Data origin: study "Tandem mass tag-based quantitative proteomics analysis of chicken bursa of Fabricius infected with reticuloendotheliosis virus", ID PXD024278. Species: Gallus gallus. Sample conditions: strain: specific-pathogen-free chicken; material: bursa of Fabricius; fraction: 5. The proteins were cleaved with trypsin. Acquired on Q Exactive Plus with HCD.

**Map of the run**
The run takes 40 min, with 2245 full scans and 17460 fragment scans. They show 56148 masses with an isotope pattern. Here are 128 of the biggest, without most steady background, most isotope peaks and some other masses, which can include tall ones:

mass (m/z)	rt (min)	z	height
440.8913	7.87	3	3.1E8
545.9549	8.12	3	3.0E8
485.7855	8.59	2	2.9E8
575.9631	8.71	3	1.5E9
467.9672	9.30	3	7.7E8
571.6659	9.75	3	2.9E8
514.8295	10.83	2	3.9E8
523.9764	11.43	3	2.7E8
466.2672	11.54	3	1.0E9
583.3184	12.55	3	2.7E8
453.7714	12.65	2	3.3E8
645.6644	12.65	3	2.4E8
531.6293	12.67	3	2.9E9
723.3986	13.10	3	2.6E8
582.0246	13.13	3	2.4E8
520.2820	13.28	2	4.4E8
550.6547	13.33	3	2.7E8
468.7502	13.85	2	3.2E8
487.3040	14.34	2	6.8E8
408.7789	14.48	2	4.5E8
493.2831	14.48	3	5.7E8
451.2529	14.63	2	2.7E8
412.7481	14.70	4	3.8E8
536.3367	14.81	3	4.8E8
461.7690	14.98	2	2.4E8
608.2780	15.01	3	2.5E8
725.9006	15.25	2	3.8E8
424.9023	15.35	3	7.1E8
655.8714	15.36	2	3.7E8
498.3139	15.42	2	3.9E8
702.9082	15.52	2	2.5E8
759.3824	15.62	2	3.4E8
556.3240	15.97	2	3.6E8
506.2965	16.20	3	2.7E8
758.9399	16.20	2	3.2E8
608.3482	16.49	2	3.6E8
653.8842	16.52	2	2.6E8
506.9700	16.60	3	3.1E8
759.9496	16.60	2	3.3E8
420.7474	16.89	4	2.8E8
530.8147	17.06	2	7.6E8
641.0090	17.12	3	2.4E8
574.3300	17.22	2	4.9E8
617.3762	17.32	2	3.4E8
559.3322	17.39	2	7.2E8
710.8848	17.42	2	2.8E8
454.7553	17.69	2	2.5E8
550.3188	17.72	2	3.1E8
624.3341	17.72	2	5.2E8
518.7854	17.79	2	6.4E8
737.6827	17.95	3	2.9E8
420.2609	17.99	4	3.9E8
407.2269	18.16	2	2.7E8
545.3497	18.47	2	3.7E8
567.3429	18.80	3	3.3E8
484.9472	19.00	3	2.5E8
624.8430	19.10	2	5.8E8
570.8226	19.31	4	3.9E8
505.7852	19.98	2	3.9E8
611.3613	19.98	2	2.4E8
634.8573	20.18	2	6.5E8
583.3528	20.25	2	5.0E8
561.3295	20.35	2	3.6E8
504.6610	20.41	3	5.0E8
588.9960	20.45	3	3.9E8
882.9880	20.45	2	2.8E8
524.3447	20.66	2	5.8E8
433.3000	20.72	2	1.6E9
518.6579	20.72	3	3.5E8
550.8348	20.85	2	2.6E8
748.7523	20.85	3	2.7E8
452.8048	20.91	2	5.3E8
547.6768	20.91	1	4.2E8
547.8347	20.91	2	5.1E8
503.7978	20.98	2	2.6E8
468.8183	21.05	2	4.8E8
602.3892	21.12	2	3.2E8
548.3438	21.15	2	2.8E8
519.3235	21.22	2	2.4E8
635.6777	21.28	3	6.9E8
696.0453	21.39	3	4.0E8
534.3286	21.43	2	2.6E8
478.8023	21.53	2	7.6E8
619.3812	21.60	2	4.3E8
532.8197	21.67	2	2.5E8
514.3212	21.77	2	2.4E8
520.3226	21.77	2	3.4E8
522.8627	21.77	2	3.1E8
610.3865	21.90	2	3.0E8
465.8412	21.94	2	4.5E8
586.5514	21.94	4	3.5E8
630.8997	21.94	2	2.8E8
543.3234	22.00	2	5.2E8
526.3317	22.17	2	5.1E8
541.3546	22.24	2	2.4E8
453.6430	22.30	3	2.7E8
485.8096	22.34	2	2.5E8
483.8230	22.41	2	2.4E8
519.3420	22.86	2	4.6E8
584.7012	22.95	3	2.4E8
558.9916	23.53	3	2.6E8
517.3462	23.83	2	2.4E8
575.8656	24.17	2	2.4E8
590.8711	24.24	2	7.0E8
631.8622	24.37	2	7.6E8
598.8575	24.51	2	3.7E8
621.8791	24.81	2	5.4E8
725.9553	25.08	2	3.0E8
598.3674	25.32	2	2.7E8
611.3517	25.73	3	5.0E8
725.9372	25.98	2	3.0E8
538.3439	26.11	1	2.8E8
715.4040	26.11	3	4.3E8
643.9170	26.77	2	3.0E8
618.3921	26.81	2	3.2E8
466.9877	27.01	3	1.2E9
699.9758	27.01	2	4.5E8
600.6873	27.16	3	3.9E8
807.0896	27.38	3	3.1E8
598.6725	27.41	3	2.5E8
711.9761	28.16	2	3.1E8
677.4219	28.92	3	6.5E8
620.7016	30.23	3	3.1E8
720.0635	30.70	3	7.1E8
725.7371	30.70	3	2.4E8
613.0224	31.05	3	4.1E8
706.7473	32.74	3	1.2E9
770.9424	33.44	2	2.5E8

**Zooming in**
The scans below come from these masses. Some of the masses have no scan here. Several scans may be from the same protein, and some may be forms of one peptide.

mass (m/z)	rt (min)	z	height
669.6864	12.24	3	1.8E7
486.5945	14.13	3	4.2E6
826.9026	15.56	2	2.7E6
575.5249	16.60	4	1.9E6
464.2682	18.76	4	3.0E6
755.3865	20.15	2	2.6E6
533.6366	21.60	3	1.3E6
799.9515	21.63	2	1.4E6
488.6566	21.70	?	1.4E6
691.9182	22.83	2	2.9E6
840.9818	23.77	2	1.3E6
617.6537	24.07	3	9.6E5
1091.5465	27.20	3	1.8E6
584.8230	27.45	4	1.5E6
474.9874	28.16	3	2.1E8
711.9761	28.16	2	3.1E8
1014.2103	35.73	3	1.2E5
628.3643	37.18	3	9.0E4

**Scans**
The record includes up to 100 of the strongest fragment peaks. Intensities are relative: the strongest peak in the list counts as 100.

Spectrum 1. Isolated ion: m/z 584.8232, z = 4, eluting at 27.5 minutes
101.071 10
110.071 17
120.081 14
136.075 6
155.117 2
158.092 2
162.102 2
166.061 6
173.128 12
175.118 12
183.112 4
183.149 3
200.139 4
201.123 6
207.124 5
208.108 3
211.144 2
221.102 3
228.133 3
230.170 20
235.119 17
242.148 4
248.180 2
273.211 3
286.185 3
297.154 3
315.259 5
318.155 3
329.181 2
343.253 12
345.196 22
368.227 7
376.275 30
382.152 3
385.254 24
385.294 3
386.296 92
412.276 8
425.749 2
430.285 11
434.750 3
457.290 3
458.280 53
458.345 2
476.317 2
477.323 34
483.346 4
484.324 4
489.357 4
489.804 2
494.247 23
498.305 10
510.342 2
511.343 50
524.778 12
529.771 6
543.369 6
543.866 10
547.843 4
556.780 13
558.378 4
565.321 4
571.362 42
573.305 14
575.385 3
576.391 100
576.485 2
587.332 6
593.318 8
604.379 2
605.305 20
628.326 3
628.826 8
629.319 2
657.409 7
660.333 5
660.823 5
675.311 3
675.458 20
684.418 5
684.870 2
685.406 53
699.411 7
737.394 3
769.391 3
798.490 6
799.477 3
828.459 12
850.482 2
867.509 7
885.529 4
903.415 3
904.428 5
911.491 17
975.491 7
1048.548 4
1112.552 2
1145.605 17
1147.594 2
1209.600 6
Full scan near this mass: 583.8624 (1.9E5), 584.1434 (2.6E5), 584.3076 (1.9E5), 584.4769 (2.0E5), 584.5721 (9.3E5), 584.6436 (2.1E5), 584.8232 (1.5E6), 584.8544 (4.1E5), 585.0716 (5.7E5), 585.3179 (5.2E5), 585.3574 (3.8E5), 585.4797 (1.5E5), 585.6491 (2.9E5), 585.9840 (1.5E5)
Explained peaks: 685.406 [b4], 458.280 [b2], 571.362 [b3], 385.254 [y3], 345.196 [b1], 605.305 [y10 2+], 230.170 [cleaved tag], 911.491 [y8-CH4SO], 110.071 [imm(H)], 1145.605 [y10-CH4SO], 573.305 [y10-CH4SO 2+], 556.780 [y9 2+], 175.118 [y1], 524.778 [y9-CH4SO 2+], 828.459 [y7], 430.285 [a2], 101.071 [imm(Q)], 867.509 [b6-H2O], 699.411 [y6], 368.227 [y3-NH3], 657.409 [a4], 975.491 [y8], 1209.600 [y10], 543.369 [a3], 798.490 [b5], 660.823 [y11-NH3 2+], 660.333 [y11-H2O 2+], 1048.548 [y9-CH4SO], 885.529 [b6], 484.324 [y4], 769.391 [y13 2+], 382.152 [internal-PHM[+15.9949]], 737.394 [y13-CH4SO 2+], 158.092 [y1-NH3], 1112.552 [y9], 329.181 [internal-SLQ]
ID: [+229.1629]-DLLNLSLQPHM[+15.9949]EQSVPLR picked at isotope +1
Reliability: 0.98
Competing matches: none
Source protein: Protein-glutamine gamma-glutamyltransferase 2 (TGM2, Q01841)

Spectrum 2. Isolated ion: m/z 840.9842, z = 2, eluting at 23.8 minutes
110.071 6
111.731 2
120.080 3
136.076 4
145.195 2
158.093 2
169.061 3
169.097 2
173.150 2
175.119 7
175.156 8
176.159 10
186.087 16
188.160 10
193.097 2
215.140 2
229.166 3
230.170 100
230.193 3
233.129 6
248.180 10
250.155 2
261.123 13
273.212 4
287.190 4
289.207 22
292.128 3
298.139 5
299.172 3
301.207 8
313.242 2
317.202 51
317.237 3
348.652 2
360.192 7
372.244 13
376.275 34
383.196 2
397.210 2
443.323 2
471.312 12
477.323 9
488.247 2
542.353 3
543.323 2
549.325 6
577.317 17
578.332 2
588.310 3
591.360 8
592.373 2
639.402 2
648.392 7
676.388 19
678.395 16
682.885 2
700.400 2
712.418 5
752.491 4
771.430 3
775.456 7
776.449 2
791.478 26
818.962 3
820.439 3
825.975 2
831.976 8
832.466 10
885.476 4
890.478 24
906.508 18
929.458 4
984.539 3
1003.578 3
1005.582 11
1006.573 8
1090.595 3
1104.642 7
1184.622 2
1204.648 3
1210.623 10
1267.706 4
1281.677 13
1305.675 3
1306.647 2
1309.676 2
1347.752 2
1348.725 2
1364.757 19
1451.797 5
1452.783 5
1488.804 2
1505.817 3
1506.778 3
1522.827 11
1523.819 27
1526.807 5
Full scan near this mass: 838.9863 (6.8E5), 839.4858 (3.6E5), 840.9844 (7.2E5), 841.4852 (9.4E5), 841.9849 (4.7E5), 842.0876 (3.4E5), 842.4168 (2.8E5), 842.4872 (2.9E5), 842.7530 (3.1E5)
Explained peaks: 230.170 [cleaved tag], 317.202 [b1], 376.275 [y1], 791.478 [y5], 890.478 [b6], 289.207 [a1], 676.388 [b4], 1364.757 [y10], 906.508 [y6], 577.317 [b3], 678.395 [y4], 261.123 [internal-PY], 1005.582 [y7], 832.466 [precursor-NH3 2+], 477.323 [y2], 591.360 [y3], 831.976 [precursor-H2O 2+], 1104.642 [y8], 360.192 [internal-PYV], 648.392 [a4], 775.456 [b5], 233.129 [internal-PY-CO], 549.325 [a3], 136.076 [imm(Y)], 1267.706 [y9], 1204.648 [b9], 1090.595 [b8], 1305.675 [b10], 1003.578 [b7], 682.885 [y10 2+]
ID: [+229.1629]-SPYVVDLSNTK[+229.1629]
Reliability: 0.99
Competing matches: none
Source protein: Complement C4A (Chido/Rodgers blood group) (C4A, A0A8V0XH43)

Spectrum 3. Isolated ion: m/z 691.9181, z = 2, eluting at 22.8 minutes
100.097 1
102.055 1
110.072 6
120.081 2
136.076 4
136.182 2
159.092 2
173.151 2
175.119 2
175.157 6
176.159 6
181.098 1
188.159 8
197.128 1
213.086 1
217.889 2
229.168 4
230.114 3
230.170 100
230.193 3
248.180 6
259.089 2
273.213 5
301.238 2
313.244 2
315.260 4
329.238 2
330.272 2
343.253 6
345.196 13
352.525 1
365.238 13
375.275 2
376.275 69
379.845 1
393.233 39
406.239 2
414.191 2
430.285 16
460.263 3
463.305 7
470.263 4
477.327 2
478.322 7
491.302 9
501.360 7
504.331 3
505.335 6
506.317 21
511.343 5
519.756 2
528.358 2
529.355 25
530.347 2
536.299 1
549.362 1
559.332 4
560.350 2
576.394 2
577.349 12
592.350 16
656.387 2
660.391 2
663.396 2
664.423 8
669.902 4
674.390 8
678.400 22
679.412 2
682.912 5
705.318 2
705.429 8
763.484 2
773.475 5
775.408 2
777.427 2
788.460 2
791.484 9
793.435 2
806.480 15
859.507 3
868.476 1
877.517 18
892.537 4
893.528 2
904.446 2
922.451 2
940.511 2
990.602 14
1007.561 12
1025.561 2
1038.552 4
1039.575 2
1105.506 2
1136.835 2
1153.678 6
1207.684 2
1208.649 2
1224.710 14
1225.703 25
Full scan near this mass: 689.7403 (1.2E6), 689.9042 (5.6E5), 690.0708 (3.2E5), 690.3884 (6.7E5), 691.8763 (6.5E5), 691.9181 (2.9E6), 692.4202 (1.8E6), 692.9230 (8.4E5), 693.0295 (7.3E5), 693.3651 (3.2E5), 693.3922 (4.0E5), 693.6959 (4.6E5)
Explained peaks: 230.170 [cleaved tag], 376.275 [y1], 393.233 [b1], 678.400 [b4], 506.317 [b2], 877.517 [y6], 592.350 [y3], 806.480 [y5], 990.602 [y7], 365.238 [a1], 1007.561 [b7], 577.349 [b3], 491.302 [y2], 791.484 [b5], 705.429 [y4], 478.322 [a2], 773.475 [b5-H2O], 682.912 [precursor-H2O 2+], 892.537 [b6], 136.076 [imm(Y)], 859.507 [y6-H2O], 660.391 [b4-H2O], 763.484 [a5], 549.362 [a3]
ID: [+229.1629]-YIATITDK[+229.1629]
Reliability: 0.99
Competing matches: none
Source protein: Ankyrin repeat domain-containing protein 17 (ANKRD17, A0A8V0XJW5)

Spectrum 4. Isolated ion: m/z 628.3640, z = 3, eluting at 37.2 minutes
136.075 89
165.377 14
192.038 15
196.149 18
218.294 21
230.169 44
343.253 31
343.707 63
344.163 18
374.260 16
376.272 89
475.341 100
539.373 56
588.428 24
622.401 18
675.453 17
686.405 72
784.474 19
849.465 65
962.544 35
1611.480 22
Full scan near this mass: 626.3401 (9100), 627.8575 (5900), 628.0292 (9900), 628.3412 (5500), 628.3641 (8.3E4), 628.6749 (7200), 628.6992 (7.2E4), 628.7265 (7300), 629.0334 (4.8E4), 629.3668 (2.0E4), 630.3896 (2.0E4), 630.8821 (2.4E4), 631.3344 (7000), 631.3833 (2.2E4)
Explained peaks: 475.341 [y2], 376.272 [y1], 136.075 [imm(Y)], 686.405 [b4], 849.465 [b5], 539.373 [b3], 230.169 [cleaved tag], 962.544 [b6], 343.253 [b1], 588.428 [y3], 344.163 [internal-PVM[+15.9949]], 675.453 [y4]
ID: [+229.1629]-LPVM[+15.9949]YLMDSIVK[+229.1629]
Reliability: 0.99
Competing matches: none
Source protein: Pre-mRNA cleavage complex 2 protein Pcf11 (PCF11, A0A8V0Y3A9)

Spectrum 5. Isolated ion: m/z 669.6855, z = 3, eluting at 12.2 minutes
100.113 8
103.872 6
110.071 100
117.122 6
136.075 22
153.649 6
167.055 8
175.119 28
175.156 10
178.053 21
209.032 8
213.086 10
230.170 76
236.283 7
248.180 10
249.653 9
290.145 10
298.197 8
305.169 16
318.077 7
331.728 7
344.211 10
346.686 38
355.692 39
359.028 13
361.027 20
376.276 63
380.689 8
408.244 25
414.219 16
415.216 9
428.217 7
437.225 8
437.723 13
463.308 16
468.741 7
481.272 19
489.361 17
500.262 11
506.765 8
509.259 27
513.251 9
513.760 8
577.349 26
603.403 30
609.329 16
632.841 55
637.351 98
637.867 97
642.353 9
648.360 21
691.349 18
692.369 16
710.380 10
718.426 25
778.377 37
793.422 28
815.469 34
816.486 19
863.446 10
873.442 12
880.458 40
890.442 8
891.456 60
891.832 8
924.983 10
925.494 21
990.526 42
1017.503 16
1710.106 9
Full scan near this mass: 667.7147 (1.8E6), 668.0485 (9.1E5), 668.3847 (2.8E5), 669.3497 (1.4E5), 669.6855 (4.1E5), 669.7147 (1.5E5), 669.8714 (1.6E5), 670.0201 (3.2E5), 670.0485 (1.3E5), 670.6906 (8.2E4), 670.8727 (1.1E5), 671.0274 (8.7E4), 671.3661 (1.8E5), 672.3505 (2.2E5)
Explained peaks: 110.071 [imm(H)], 230.170 [cleaved tag], 376.276 [y1], 891.456 [b7], 990.526 [b8], 880.458 [y6], 346.686 [y4 2+], 778.377 [b6], 793.422 [y5], 509.259 [y7 2+], 577.349 [y3], 691.349 [b5], 463.308 [y2], 1017.503 [y7], 692.369 [y4], 873.442 [b7-H2O], 500.262 [y7-H2O 2+]
ID: [+229.1629]-TSSGESLVHSTDNSK[+229.1629]
Reliability: 0.99
Competing matches: none
Source protein: Coiled-coil serine rich protein 2 (CCSER2, A0A8V0YD74)

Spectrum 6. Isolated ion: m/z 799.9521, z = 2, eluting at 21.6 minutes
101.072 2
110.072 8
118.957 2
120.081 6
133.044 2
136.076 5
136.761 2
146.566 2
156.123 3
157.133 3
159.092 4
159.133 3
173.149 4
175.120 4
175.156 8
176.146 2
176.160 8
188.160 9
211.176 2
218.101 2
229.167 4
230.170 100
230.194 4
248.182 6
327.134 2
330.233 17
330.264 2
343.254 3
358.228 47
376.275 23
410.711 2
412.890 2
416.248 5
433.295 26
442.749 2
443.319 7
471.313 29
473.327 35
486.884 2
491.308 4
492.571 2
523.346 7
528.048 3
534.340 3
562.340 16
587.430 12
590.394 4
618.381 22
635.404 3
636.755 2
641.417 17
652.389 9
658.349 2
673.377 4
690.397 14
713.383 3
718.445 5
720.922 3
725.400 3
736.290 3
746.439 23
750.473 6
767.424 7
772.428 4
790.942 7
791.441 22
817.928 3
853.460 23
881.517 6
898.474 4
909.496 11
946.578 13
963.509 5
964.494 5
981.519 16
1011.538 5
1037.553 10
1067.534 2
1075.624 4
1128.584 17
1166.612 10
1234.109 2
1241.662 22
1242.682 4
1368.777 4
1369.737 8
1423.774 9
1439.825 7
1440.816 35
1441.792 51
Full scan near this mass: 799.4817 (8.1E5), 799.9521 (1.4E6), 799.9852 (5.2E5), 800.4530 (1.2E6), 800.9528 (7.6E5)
Explained peaks: 230.170 [cleaved tag], 358.228 [b1], 471.313 [b2], 433.295 [y2], 746.439 [b4], 853.460 [y5], 376.275 [y1], 618.381 [b3], 1241.662 [y8], 791.441 [precursor-NH3 2+], 330.233 [a1], 1128.584 [y7], 562.340 [y3], 981.519 [y6], 690.397 [y4], 909.496 [b5], 1166.612 [b7], 1037.553 [b6], 790.942 [precursor-H2O 2+], 443.319 [a2], 120.081 [imm(F)], 964.494 [y6-NH3], 136.076 [imm(Y)], 963.509 [y6-H2O], 718.445 [a4], 590.394 [a3], 673.377 [y4-NH3], 101.072 [imm(Q)]
ID: [+229.1629]-QLFQYQEGK[+229.1629]
Reliability: 0.99
Competing matches: none
Source protein: Pre-mRNA cleavage complex 2 protein Pcf11 (PCF11, A0A8V0Y3A9)
Likely co-fragmented peptide: [+229.1629]-K[+229.1629]IMDEFK[+229.1629]/2 at m/z 799.48, with 523.346 [y2], 652.389 [y3], 946.578 [b4], 1011.538 [y6], 1075.624 [b5]

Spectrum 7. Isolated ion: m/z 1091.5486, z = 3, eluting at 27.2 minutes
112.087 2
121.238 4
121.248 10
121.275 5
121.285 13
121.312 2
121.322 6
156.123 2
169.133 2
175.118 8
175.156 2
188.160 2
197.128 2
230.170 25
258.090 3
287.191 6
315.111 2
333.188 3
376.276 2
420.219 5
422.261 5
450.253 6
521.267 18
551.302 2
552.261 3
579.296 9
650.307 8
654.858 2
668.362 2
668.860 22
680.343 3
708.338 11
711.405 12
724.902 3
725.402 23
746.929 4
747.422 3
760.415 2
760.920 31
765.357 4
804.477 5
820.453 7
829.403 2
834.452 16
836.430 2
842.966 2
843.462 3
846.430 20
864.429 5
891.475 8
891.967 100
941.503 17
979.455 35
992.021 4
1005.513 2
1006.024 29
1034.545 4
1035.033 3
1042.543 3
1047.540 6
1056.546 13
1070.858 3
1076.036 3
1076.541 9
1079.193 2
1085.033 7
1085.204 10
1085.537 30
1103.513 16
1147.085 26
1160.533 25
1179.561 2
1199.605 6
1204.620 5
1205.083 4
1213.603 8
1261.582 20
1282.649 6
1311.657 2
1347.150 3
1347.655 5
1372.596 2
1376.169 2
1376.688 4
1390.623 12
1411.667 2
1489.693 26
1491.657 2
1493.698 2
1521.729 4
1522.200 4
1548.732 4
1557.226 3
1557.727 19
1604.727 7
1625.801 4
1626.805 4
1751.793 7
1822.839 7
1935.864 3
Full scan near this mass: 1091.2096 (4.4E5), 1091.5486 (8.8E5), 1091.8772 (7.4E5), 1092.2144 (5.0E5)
Explained peaks: 891.967 [b12 2+], 979.455 [b7], 760.920 [b10 2+], 1085.537 [precursor-NH3 3+], 1006.024 [b14 2+], 1489.693 [y14], 1147.085 [y19 2+], 230.170 [cleaved tag], 1160.533 [y11], 725.402 [b9 2+], 668.860 [b8 2+], 846.430 [y8], 1261.582 [y12], 521.267 [y5], 941.503 [b13 2+], 834.452 [b11 2+], 1103.513 [y10], 1056.546 [b15 2+], 1390.623 [y13], 708.338 [b4], 1085.204 [precursor-H2O 3+], 579.296 [b3], 1076.541 [b16-NH3 2+], 1213.603 [b18 2+], 175.118 [y1], 650.307 [y6], 1822.839 [y17], 1604.727 [y15], 1751.793 [y16], 1282.649 [y22 2+], 287.191 [b1], 450.253 [b2], 1047.540 [b15-H2O 2+], 422.261 [a2], 864.429 [b6], 420.219 [y4], 765.357 [b5], 1205.083 [b18-NH3 2+], 680.343 [a4], 333.188 [y3], 258.090 [internal-PC[+57.0215]], 552.261 [y10 2+], 551.302 [a3], 315.111 [internal-GPC[+57.0215]], 1376.169 [b21 2+], 836.430 [a6], 112.087 [imm(R-NH3)], 169.133 [internal-PV-CO], 1311.657 [b20 2+], 197.128 [internal-PV], 829.403 [y8-NH3]
ID: [+229.1629]-GYEEGVDK[+229.1629]LAFDVETGPC[+57.0215]PVETSGTR picked at isotope +1
Reliability: 0.99
Competing matches: none
Source protein: Protein-glutamine gamma-glutamyltransferase 2 (TGM2, Q01841)

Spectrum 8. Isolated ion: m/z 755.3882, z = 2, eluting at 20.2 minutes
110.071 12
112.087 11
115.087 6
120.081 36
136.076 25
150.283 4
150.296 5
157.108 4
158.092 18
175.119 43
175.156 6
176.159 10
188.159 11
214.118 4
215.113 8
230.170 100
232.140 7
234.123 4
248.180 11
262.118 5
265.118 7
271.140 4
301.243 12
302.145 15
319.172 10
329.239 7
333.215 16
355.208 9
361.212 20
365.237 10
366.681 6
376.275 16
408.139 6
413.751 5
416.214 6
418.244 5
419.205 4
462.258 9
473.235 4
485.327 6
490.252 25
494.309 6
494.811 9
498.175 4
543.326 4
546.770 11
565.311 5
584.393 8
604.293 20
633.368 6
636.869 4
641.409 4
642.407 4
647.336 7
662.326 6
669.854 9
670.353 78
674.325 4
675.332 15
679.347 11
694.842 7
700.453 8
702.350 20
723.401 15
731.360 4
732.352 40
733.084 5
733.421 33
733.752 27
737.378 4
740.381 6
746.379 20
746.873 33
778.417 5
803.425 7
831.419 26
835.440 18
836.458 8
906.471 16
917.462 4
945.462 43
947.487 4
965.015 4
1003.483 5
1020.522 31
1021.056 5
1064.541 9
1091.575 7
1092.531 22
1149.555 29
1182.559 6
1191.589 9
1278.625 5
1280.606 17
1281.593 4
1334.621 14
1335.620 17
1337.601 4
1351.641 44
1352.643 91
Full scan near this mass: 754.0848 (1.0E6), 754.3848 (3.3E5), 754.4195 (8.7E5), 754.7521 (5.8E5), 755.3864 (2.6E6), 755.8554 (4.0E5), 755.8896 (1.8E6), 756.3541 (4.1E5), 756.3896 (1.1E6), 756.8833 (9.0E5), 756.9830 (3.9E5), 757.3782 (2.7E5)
Explained peaks: 230.170 [cleaved tag], 175.119 [y1], 945.462 [b7], 732.352 [b5], 120.081 [imm(F)], 746.873 [precursor-NH3 2+], 1020.522 [y10], 1149.555 [y11], 831.419 [b6], 490.252 [b2], 1092.531 [b8], 604.293 [b3], 746.379 [precursor-H2O 2+], 361.212 [b1], 158.092 [y1-NH3], 835.440 [y8], 906.471 [y9], 333.215 [a1], 675.332 [b4], 302.145 [y3-NH3], 679.347 [y6], 112.087 [imm(R-NH3)], 319.172 [y3], 1191.589 [b9], 1064.541 [a8], 462.258 [a2], 215.113 [y2-NH3], 803.425 [a6], 647.336 [a4], 232.140 [y2], 662.326 [y6-NH3], 1278.625 [b10], 1003.483 [y10-NH3], 262.118 [internal-NF], 778.417 [y7], 565.311 [y5], 418.244 [y4], 234.123 [internal-NF-CO], 157.108 [y1-H2O], 917.462 [a7], 271.140 [internal-GVN], 214.118 [internal-VN]
ID: [+229.1629]-MENAGVNFVSGR
Reliability: 0.99
Competing matches: none
Source protein: Trinucleotide repeat containing adaptor 6B (A0A8V0YHR3)

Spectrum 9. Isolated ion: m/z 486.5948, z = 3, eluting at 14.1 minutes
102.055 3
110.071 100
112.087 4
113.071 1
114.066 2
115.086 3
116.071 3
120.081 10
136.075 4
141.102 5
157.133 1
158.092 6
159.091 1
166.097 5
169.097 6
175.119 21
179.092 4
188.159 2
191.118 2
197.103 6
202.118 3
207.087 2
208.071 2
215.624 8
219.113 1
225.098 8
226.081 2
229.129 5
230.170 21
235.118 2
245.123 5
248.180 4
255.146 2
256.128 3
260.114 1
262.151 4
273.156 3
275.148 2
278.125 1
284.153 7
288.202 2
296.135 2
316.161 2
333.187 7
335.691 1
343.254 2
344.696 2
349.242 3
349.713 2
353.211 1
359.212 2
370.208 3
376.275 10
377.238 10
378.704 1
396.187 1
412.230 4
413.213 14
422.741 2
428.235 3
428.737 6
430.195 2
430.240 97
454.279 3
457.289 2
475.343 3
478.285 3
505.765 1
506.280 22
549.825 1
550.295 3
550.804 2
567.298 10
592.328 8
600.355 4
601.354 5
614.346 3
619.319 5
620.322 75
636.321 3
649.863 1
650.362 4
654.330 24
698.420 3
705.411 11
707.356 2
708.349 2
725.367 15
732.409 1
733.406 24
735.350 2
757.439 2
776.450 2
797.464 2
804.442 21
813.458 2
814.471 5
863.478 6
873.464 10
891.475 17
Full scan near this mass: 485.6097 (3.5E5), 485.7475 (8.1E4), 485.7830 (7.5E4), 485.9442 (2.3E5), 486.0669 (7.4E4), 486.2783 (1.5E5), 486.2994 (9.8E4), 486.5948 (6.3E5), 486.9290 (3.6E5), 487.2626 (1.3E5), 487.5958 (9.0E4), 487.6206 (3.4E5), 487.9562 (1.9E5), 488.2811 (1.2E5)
Explained peaks: 110.071 [imm(H)], 430.240 [y4], 620.322 [b3], 733.406 [b4], 654.330 [y6], 506.280 [b2], 175.119 [y1], 230.170 [cleaved tag], 804.442 [b5], 891.475 [b6], 725.367 [y7], 413.213 [y4-NH3], 705.411 [a4], 873.464 [b6-H2O], 120.081 [imm(F)], 377.238 [b1], 567.298 [y5], 215.624 [y4 2+], 225.098 [internal-SH], 592.328 [a3], 333.187 [y3], 284.153 [y5 2+], 197.103 [internal-SH-CO], 863.478 [a6], 158.092 [y1-NH3], 169.097 [internal-PA], 245.123 [y2-NH3], 141.102 [internal-PA-CO], 412.230 [y4-H2O], 112.087 [imm(R-NH3)], 262.151 [y2], 256.128 [internal-PAS], 478.285 [a2], 102.055 [imm(E)], 349.242 [a1], 636.321 [y6-H2O], 316.161 [y3-NH3], 235.118 [internal-HP], 275.148 [y5-H2O 2+], 776.450 [a5], 296.135 [internal-ASH], 207.087 [internal-SH-H2O], 707.356 [y7-H2O], 278.125 [internal-ASH-H2O], 505.765 [b7-H2O 2+]
ID: [+229.1629]-FENIASHPASR
Reliability: 0.99
Competing matches: none
Source protein: Pre-mRNA cleavage complex 2 protein Pcf11 (PCF11, A0A8V0Y3A9)

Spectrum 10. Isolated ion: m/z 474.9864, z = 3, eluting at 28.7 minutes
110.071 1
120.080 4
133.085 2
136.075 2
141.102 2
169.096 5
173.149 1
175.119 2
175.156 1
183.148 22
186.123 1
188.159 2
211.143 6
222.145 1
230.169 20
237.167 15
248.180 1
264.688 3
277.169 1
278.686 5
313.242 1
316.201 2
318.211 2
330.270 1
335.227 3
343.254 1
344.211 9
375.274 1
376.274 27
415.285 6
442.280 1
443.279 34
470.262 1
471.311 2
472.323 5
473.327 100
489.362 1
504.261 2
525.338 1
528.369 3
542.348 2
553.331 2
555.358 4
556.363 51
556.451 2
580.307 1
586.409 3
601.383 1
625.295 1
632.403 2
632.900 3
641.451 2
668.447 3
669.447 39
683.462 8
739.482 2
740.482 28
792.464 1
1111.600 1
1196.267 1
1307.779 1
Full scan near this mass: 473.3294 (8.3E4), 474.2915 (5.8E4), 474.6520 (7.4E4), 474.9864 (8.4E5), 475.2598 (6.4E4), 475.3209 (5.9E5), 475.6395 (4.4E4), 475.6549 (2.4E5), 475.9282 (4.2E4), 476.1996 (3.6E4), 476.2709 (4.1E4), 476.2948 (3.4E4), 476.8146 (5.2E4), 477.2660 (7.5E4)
Explained peaks: 473.327 [y2], 556.363 [b3], 669.447 [b4], 443.279 [b2], 740.482 [b5], 376.274 [y1], 183.148 [internal-PL-CO], 230.169 [cleaved tag], 237.167 [y2 2+], 344.211 [b1], 683.462 [y4], 415.285 [a2], 211.143 [internal-PL], 169.096 [internal-AP], 528.369 [a3], 586.409 [y3], 141.102 [internal-AP-CO], 641.451 [a4]
ID: [+229.1629]-NVIIAPLPK[+229.1629]
Reliability: 0.99
Competing matches: none
Source protein: Protein-glutamine gamma-glutamyltransferase 2 (TGM2, Q01841)

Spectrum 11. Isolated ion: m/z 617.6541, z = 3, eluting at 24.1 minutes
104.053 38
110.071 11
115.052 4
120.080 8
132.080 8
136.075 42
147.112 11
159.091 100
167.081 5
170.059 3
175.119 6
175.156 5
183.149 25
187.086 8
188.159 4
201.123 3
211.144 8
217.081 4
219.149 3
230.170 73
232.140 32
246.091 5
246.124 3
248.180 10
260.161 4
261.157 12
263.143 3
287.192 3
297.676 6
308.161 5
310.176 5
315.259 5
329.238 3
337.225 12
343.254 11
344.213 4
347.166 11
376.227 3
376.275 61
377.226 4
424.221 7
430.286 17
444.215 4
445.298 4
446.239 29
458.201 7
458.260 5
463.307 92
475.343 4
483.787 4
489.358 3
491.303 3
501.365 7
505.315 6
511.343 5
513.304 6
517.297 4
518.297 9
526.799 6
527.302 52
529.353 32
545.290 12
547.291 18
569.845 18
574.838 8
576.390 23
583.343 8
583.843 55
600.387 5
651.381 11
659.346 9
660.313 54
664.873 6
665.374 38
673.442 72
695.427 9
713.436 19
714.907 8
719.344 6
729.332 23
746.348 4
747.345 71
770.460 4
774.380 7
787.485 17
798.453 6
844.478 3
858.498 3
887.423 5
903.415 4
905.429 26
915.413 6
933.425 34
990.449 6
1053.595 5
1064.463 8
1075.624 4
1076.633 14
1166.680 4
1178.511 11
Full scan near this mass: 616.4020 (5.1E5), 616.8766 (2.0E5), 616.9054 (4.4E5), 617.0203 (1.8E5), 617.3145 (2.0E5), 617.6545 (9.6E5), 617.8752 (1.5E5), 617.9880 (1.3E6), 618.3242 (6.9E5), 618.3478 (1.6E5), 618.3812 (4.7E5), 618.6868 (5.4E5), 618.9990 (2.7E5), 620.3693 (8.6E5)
Explained peaks: 159.091 [imm(W)], 463.307 [y2], 230.170 [cleaved tag], 673.442 [y4], 747.345 [b6], 376.275 [y1], 660.313 [b5], 104.053 [imm(M)], 933.425 [b7], 905.429 [a7], 183.149 [internal-PI-CO], 729.332 [b6-H2O], 576.390 [y3], 787.485 [y5], 337.225 [y4 2+], 545.290 [b4], 1178.511 [b9], 1064.463 [b8], 211.144 [internal-PI], 915.413 [b7-H2O], 458.260 [b3], 246.091 [internal-MN], 445.298 [y2-H2O], 344.213 [b2], 770.460 [y5-NH3], 287.192 [b1], 201.123 [internal-IS]
ID: [+229.1629]-GGNSDSWMNPISK[+229.1629]
Reliability: 0.99
Competing matches: none
Source protein: Trinucleotide repeat containing adaptor 6B (A0A8V0YHR3)

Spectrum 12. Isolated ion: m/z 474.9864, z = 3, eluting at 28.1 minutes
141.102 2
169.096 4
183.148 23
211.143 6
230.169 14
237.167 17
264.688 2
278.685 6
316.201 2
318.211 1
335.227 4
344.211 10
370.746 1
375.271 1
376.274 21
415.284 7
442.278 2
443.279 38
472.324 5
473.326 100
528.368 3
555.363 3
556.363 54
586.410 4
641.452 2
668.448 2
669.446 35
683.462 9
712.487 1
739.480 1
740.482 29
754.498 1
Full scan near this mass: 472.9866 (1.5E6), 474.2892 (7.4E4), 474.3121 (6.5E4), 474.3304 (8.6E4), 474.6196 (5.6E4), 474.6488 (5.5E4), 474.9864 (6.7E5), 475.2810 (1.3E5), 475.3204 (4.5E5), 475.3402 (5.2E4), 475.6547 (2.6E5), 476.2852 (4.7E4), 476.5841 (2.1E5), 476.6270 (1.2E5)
The same precursor as scan 10. The peaks in common include scan 10's b3, b4, b5, y1, y2, y2 2+, y3 and y4.
Explained peaks: 473.326 [y2], 556.363 [b3], 443.279 [b2], 669.446 [b4], 740.482 [b5], 183.148 [internal-PL-CO], 376.274 [y1], 237.167 [y2 2+], 230.169 [cleaved tag], 344.211 [b1], 683.462 [y4], 415.284 [a2], 211.143 [internal-PL], 169.096 [internal-AP], 586.410 [y3], 528.368 [a3], 141.102 [internal-AP-CO], 641.452 [a4], 712.487 [a5], 754.498 [y5]
ID: [+229.1629]-NVIIAPLPK[+229.1629]
Reliability: 0.99
Competing matches: none
Source protein: Protein-glutamine gamma-glutamyltransferase 2 (TGM2, Q01841)

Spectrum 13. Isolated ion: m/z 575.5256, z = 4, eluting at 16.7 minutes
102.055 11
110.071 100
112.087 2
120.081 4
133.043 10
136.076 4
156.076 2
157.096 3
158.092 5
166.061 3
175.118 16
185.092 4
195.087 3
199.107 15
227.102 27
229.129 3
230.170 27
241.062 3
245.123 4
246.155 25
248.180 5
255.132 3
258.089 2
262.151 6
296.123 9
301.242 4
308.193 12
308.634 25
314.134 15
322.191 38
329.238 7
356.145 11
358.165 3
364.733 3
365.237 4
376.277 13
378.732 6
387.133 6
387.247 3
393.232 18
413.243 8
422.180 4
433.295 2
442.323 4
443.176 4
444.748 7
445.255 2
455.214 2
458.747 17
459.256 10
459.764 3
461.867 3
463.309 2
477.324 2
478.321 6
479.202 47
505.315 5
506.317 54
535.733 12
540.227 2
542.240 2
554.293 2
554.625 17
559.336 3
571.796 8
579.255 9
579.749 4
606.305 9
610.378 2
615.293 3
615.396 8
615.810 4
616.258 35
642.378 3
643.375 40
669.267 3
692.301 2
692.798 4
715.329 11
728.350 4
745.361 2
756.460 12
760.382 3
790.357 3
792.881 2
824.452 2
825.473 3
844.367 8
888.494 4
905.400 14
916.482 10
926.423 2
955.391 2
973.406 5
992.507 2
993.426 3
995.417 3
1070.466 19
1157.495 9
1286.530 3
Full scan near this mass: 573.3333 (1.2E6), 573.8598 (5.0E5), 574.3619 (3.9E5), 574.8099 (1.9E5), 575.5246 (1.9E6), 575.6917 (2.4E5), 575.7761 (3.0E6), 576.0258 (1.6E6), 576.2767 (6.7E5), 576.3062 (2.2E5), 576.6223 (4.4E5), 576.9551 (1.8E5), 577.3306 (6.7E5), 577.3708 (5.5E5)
Explained peaks: 110.071 [imm(H)], 506.317 [b2], 479.202 [y4], 643.375 [b3], 322.191 [b3 2+], 616.258 [y5], 230.170 [cleaved tag], 227.102 [internal-PE], 308.634 [y5 2+], 1070.466 [y9], 393.232 [b1], 458.747 [b5 2+], 175.118 [y1], 314.134 [internal-PES], 199.107 [internal-PE-CO], 756.460 [b4], 535.733 [y9 2+], 715.329 [y6], 356.145 [internal-PEE], 102.055 [imm(E)], 916.482 [b5], 133.043 [imm(C(cam))], 606.305 [b8-H2O 2+], 579.255 [y10 2+], 1157.495 [y10], 296.123 [internal-PES-H2O], 844.367 [y7], 571.796 [b7 2+], 387.133 [internal-C[+57.0215]PE], 478.321 [a2], 378.732 [b4 2+], 262.151 [y2], 973.406 [y8], 158.092 [y1-NH3], 443.176 [internal-ESPE], 888.494 [a5], 136.076 [imm(Y)], 422.180 [y3], 185.092 [internal-SP], 728.350 [b10 2+], 365.237 [a1], 245.123 [y2-NH3], 461.867 [y12 3+], 195.087 [internal-HG], 669.267 [internal-PESPEE], 358.165 [y6 2+], 1286.530 [y11], 157.096 [internal-SP-CO], 112.087 [imm(R-NH3)], 258.089 [internal-C[+57.0215]P], 955.391 [y8-H2O], 792.881 [b11 2+], 455.214 [internal-PEEV], 692.301 [y12 2+], 540.227 [internal-PESPE]
ID: [+229.1629]-YLHLC[+57.0215]PESPEEVHGC[+57.0215]SR
Reliability: 0.99
Competing matches: none
Source protein: CD5 molecule (CD5, A0A8V0ZBF9)

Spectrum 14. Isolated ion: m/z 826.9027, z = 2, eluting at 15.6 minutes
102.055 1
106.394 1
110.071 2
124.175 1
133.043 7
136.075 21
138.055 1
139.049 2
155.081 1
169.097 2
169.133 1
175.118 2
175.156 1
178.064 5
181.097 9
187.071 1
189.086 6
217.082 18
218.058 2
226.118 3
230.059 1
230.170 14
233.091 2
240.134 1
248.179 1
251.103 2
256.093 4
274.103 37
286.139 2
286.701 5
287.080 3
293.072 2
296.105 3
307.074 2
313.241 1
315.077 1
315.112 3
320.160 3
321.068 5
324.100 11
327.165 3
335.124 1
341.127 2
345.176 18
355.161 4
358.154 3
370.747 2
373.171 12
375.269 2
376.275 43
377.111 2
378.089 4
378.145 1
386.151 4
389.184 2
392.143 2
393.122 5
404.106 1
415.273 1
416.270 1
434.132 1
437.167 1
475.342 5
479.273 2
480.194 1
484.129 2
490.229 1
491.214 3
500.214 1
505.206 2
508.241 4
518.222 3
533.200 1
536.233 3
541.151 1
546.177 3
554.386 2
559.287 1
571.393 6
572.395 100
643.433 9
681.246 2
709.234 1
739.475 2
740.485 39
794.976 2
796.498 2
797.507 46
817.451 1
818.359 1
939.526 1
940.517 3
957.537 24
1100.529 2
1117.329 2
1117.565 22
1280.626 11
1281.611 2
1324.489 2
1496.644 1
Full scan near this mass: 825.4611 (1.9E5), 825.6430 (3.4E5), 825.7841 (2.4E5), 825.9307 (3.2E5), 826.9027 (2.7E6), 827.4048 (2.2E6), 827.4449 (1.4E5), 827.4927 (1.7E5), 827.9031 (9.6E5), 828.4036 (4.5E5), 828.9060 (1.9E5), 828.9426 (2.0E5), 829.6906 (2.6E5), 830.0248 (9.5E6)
Explained peaks: 572.395 [y3], 797.507 [y6], 376.275 [y1], 740.485 [y5], 274.103 [b3], 957.537 [y7], 1117.565 [y8], 136.075 [imm(Y)], 345.176 [a4], 217.082 [b2], 230.170 [cleaved tag], 373.171 [b4], 1280.626 [y9], 324.100 [internal-YC[+57.0215]], 643.433 [y4], 133.043 [imm(C(cam))], 189.086 [a2], 475.342 [y2], 321.068 [internal-C[+57.0215]C[+57.0215]], 508.241 [a5], 378.089 [internal-C[+57.0215]C[+57.0215]G], 386.151 [internal-C[+57.0215]GPA], 355.161 [b4-H2O], 256.093 [b3-H2O], 315.112 [internal-C[+57.0215]GP], 518.222 [b5-H2O], 536.233 [b5], 320.160 [internal-GVY], 296.105 [internal-YC[+57.0215]-CO], 940.517 [y7-NH3], 226.118 [internal-GPA], 554.386 [y3-H2O], 286.139 [internal-EGV], 169.097 [internal-PA], 484.129 [internal-YC[+57.0215]C[+57.0215]], 218.058 [internal-C[+57.0215]G], 293.072 [internal-C[+57.0215]C[+57.0215]-CO], 479.273 [y7 2+], 541.151 [internal-YC[+57.0215]C[+57.0215]G], 102.055 [imm(E)], 559.287 [y8 2+], 187.071 [internal-EG], 155.081 [internal-GP]
ID: SEGVYC[+57.0215]C[+57.0215]GPAPVK[+229.1629]
Reliability: 0.99
Competing matches: none
Source protein: Protein-glutamine gamma-glutamyltransferase 2 (TGM2, Q01841)

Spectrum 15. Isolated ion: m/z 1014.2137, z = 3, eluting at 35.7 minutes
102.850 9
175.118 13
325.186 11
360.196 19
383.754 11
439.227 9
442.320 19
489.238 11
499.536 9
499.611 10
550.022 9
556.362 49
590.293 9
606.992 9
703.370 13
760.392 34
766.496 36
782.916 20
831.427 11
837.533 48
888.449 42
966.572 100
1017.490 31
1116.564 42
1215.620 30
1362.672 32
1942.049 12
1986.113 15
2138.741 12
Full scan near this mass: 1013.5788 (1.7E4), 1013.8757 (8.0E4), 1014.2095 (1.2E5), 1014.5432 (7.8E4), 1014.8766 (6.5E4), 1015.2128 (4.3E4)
Explained peaks: 966.572 [b7], 556.362 [b3], 837.533 [b6], 888.449 [y9], 1116.564 [y11], 766.496 [b5], 760.392 [y7], 1017.490 [y10], 1215.620 [y12], 360.196 [y3], 442.320 [b2], 175.118 [y1], 703.370 [y6], 325.186 [internal-NPL], 831.427 [y8], 489.238 [y4], 439.227 [internal-PLNN]
ID: [+229.1629]-LVNPLAEPLNNC[+57.0215]IFVVEGAGLTEGQR picked at isotope +1
Reliability: 0.99
Competing matches: none
Source protein: Protein-glutamine gamma-glutamyltransferase 2 (TGM2, Q01841)

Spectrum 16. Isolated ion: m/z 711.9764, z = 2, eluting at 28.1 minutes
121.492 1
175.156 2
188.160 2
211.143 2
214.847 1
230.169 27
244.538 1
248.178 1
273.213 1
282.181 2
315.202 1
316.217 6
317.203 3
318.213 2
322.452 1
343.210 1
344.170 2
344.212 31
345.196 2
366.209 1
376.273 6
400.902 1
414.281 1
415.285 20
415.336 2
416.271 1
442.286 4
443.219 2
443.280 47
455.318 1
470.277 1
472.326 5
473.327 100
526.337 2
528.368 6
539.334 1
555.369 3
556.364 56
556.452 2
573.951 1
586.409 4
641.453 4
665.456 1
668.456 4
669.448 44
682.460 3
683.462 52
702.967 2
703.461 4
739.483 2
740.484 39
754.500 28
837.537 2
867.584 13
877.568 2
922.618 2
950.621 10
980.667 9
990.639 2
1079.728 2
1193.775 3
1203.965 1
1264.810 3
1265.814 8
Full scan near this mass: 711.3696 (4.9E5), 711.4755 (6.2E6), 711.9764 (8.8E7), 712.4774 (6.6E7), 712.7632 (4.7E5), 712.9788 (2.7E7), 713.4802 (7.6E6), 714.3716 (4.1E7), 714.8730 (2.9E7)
The same neutral mass as scan 10, at another charge. Shared peaks include scan 10's b2, b3, b4, b5, y1, y2, y3 and y4.
Explained peaks: 473.327 [y2], 556.364 [b3], 683.462 [y4], 443.280 [b2], 669.448 [b4], 740.484 [b5], 344.212 [b1], 754.500 [y5], 230.169 [cleaved tag], 415.285 [a2], 867.584 [y6], 950.621 [b7], 980.667 [y7], 376.273 [y1], 528.368 [a3], 316.217 [a1], 586.409 [y3], 703.461 [precursor-NH3 2+], 641.453 [a4], 837.537 [b6], 1079.728 [y8], 211.143 [internal-PL], 702.967 [precursor-H2O 2+], 282.181 [internal-IAP], 539.334 [b3-NH3], 455.318 [y2-H2O], 665.456 [y4-H2O]
ID: [+229.1629]-NVIIAPLPK[+229.1629]
Reliability: 0.99
Competing matches: none
Source protein: Protein-glutamine gamma-glutamyltransferase 2 (TGM2, Q01841)

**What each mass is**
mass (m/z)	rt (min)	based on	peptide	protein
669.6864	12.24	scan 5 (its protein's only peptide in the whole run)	[+229.1629]-TSSGESLVHSTDNSK[+229.1629]	CCSER2 (rests on one peptide)
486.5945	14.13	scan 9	[+229.1629]-FENIASHPASR	PCF11
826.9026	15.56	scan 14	SEGVYC[+57.0215]C[+57.0215]GPAPVK[+229.1629]	TGM2
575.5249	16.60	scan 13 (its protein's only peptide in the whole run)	[+229.1629]-YLHLC[+57.0215]PESPEEVHGC[+57.0215]SR	CD5 (rests on one peptide)
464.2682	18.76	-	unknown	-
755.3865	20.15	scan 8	[+229.1629]-MENAGVNFVSGR	Trinucleotide repeat containing adaptor 6B (A0A8V0YHR3)
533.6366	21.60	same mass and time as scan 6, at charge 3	[+229.1629]-QLFQYQEGK[+229.1629]	PCF11
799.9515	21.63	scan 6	[+229.1629]-QLFQYQEGK[+229.1629]	PCF11
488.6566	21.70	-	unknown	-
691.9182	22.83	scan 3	[+229.1629]-YIATITDK[+229.1629]	ANKRD17
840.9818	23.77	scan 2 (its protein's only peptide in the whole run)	[+229.1629]-SPYVVDLSNTK[+229.1629]	C4A (rests on one peptide)
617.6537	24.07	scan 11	[+229.1629]-GGNSDSWMNPISK[+229.1629]	Trinucleotide repeat containing adaptor 6B (A0A8V0YHR3)
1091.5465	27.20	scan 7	[+229.1629]-GYEEGVDK[+229.1629]LAFDVETGPC[+57.0215]PVETSGTR picked at isotope +1	TGM2
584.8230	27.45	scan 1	[+229.1629]-DLLNLSLQPHM[+15.9949]EQSVPLR picked at isotope +1	TGM2
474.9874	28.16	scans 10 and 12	[+229.1629]-NVIIAPLPK[+229.1629]	TGM2
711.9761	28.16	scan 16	[+229.1629]-NVIIAPLPK[+229.1629]	TGM2
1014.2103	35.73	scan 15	[+229.1629]-LVNPLAEPLNNC[+57.0215]IFVVEGAGLTEGQR picked at isotope +1	TGM2
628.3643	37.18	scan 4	[+229.1629]-LPVM[+15.9949]YLMDSIVK[+229.1629]	PCF11

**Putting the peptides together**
- Scans 1, 7, 10, 12, 14, 15 and 16: 5 peptides of Protein-glutamine gamma-glutamyltransferase 2 (TGM2, Q01841). These scans cover residues 49-74, 366-378, 528-545, 609-634 and 681-689 of its 689 residues.
- Scans 4, 6 and 9: 3 peptides of Pre-mRNA cleavage complex 2 protein Pcf11 (PCF11, A0A8V0Y3A9). These scans cover residues 70-81, 689-697 and 1265-1275 of its 1690 residues.
- Scans 8 and 11: 2 peptides of Trinucleotide repeat containing adaptor 6B (A0A8V0YHR3). These scans cover residues 387-398 and 1083-1095 of its 1861 residues.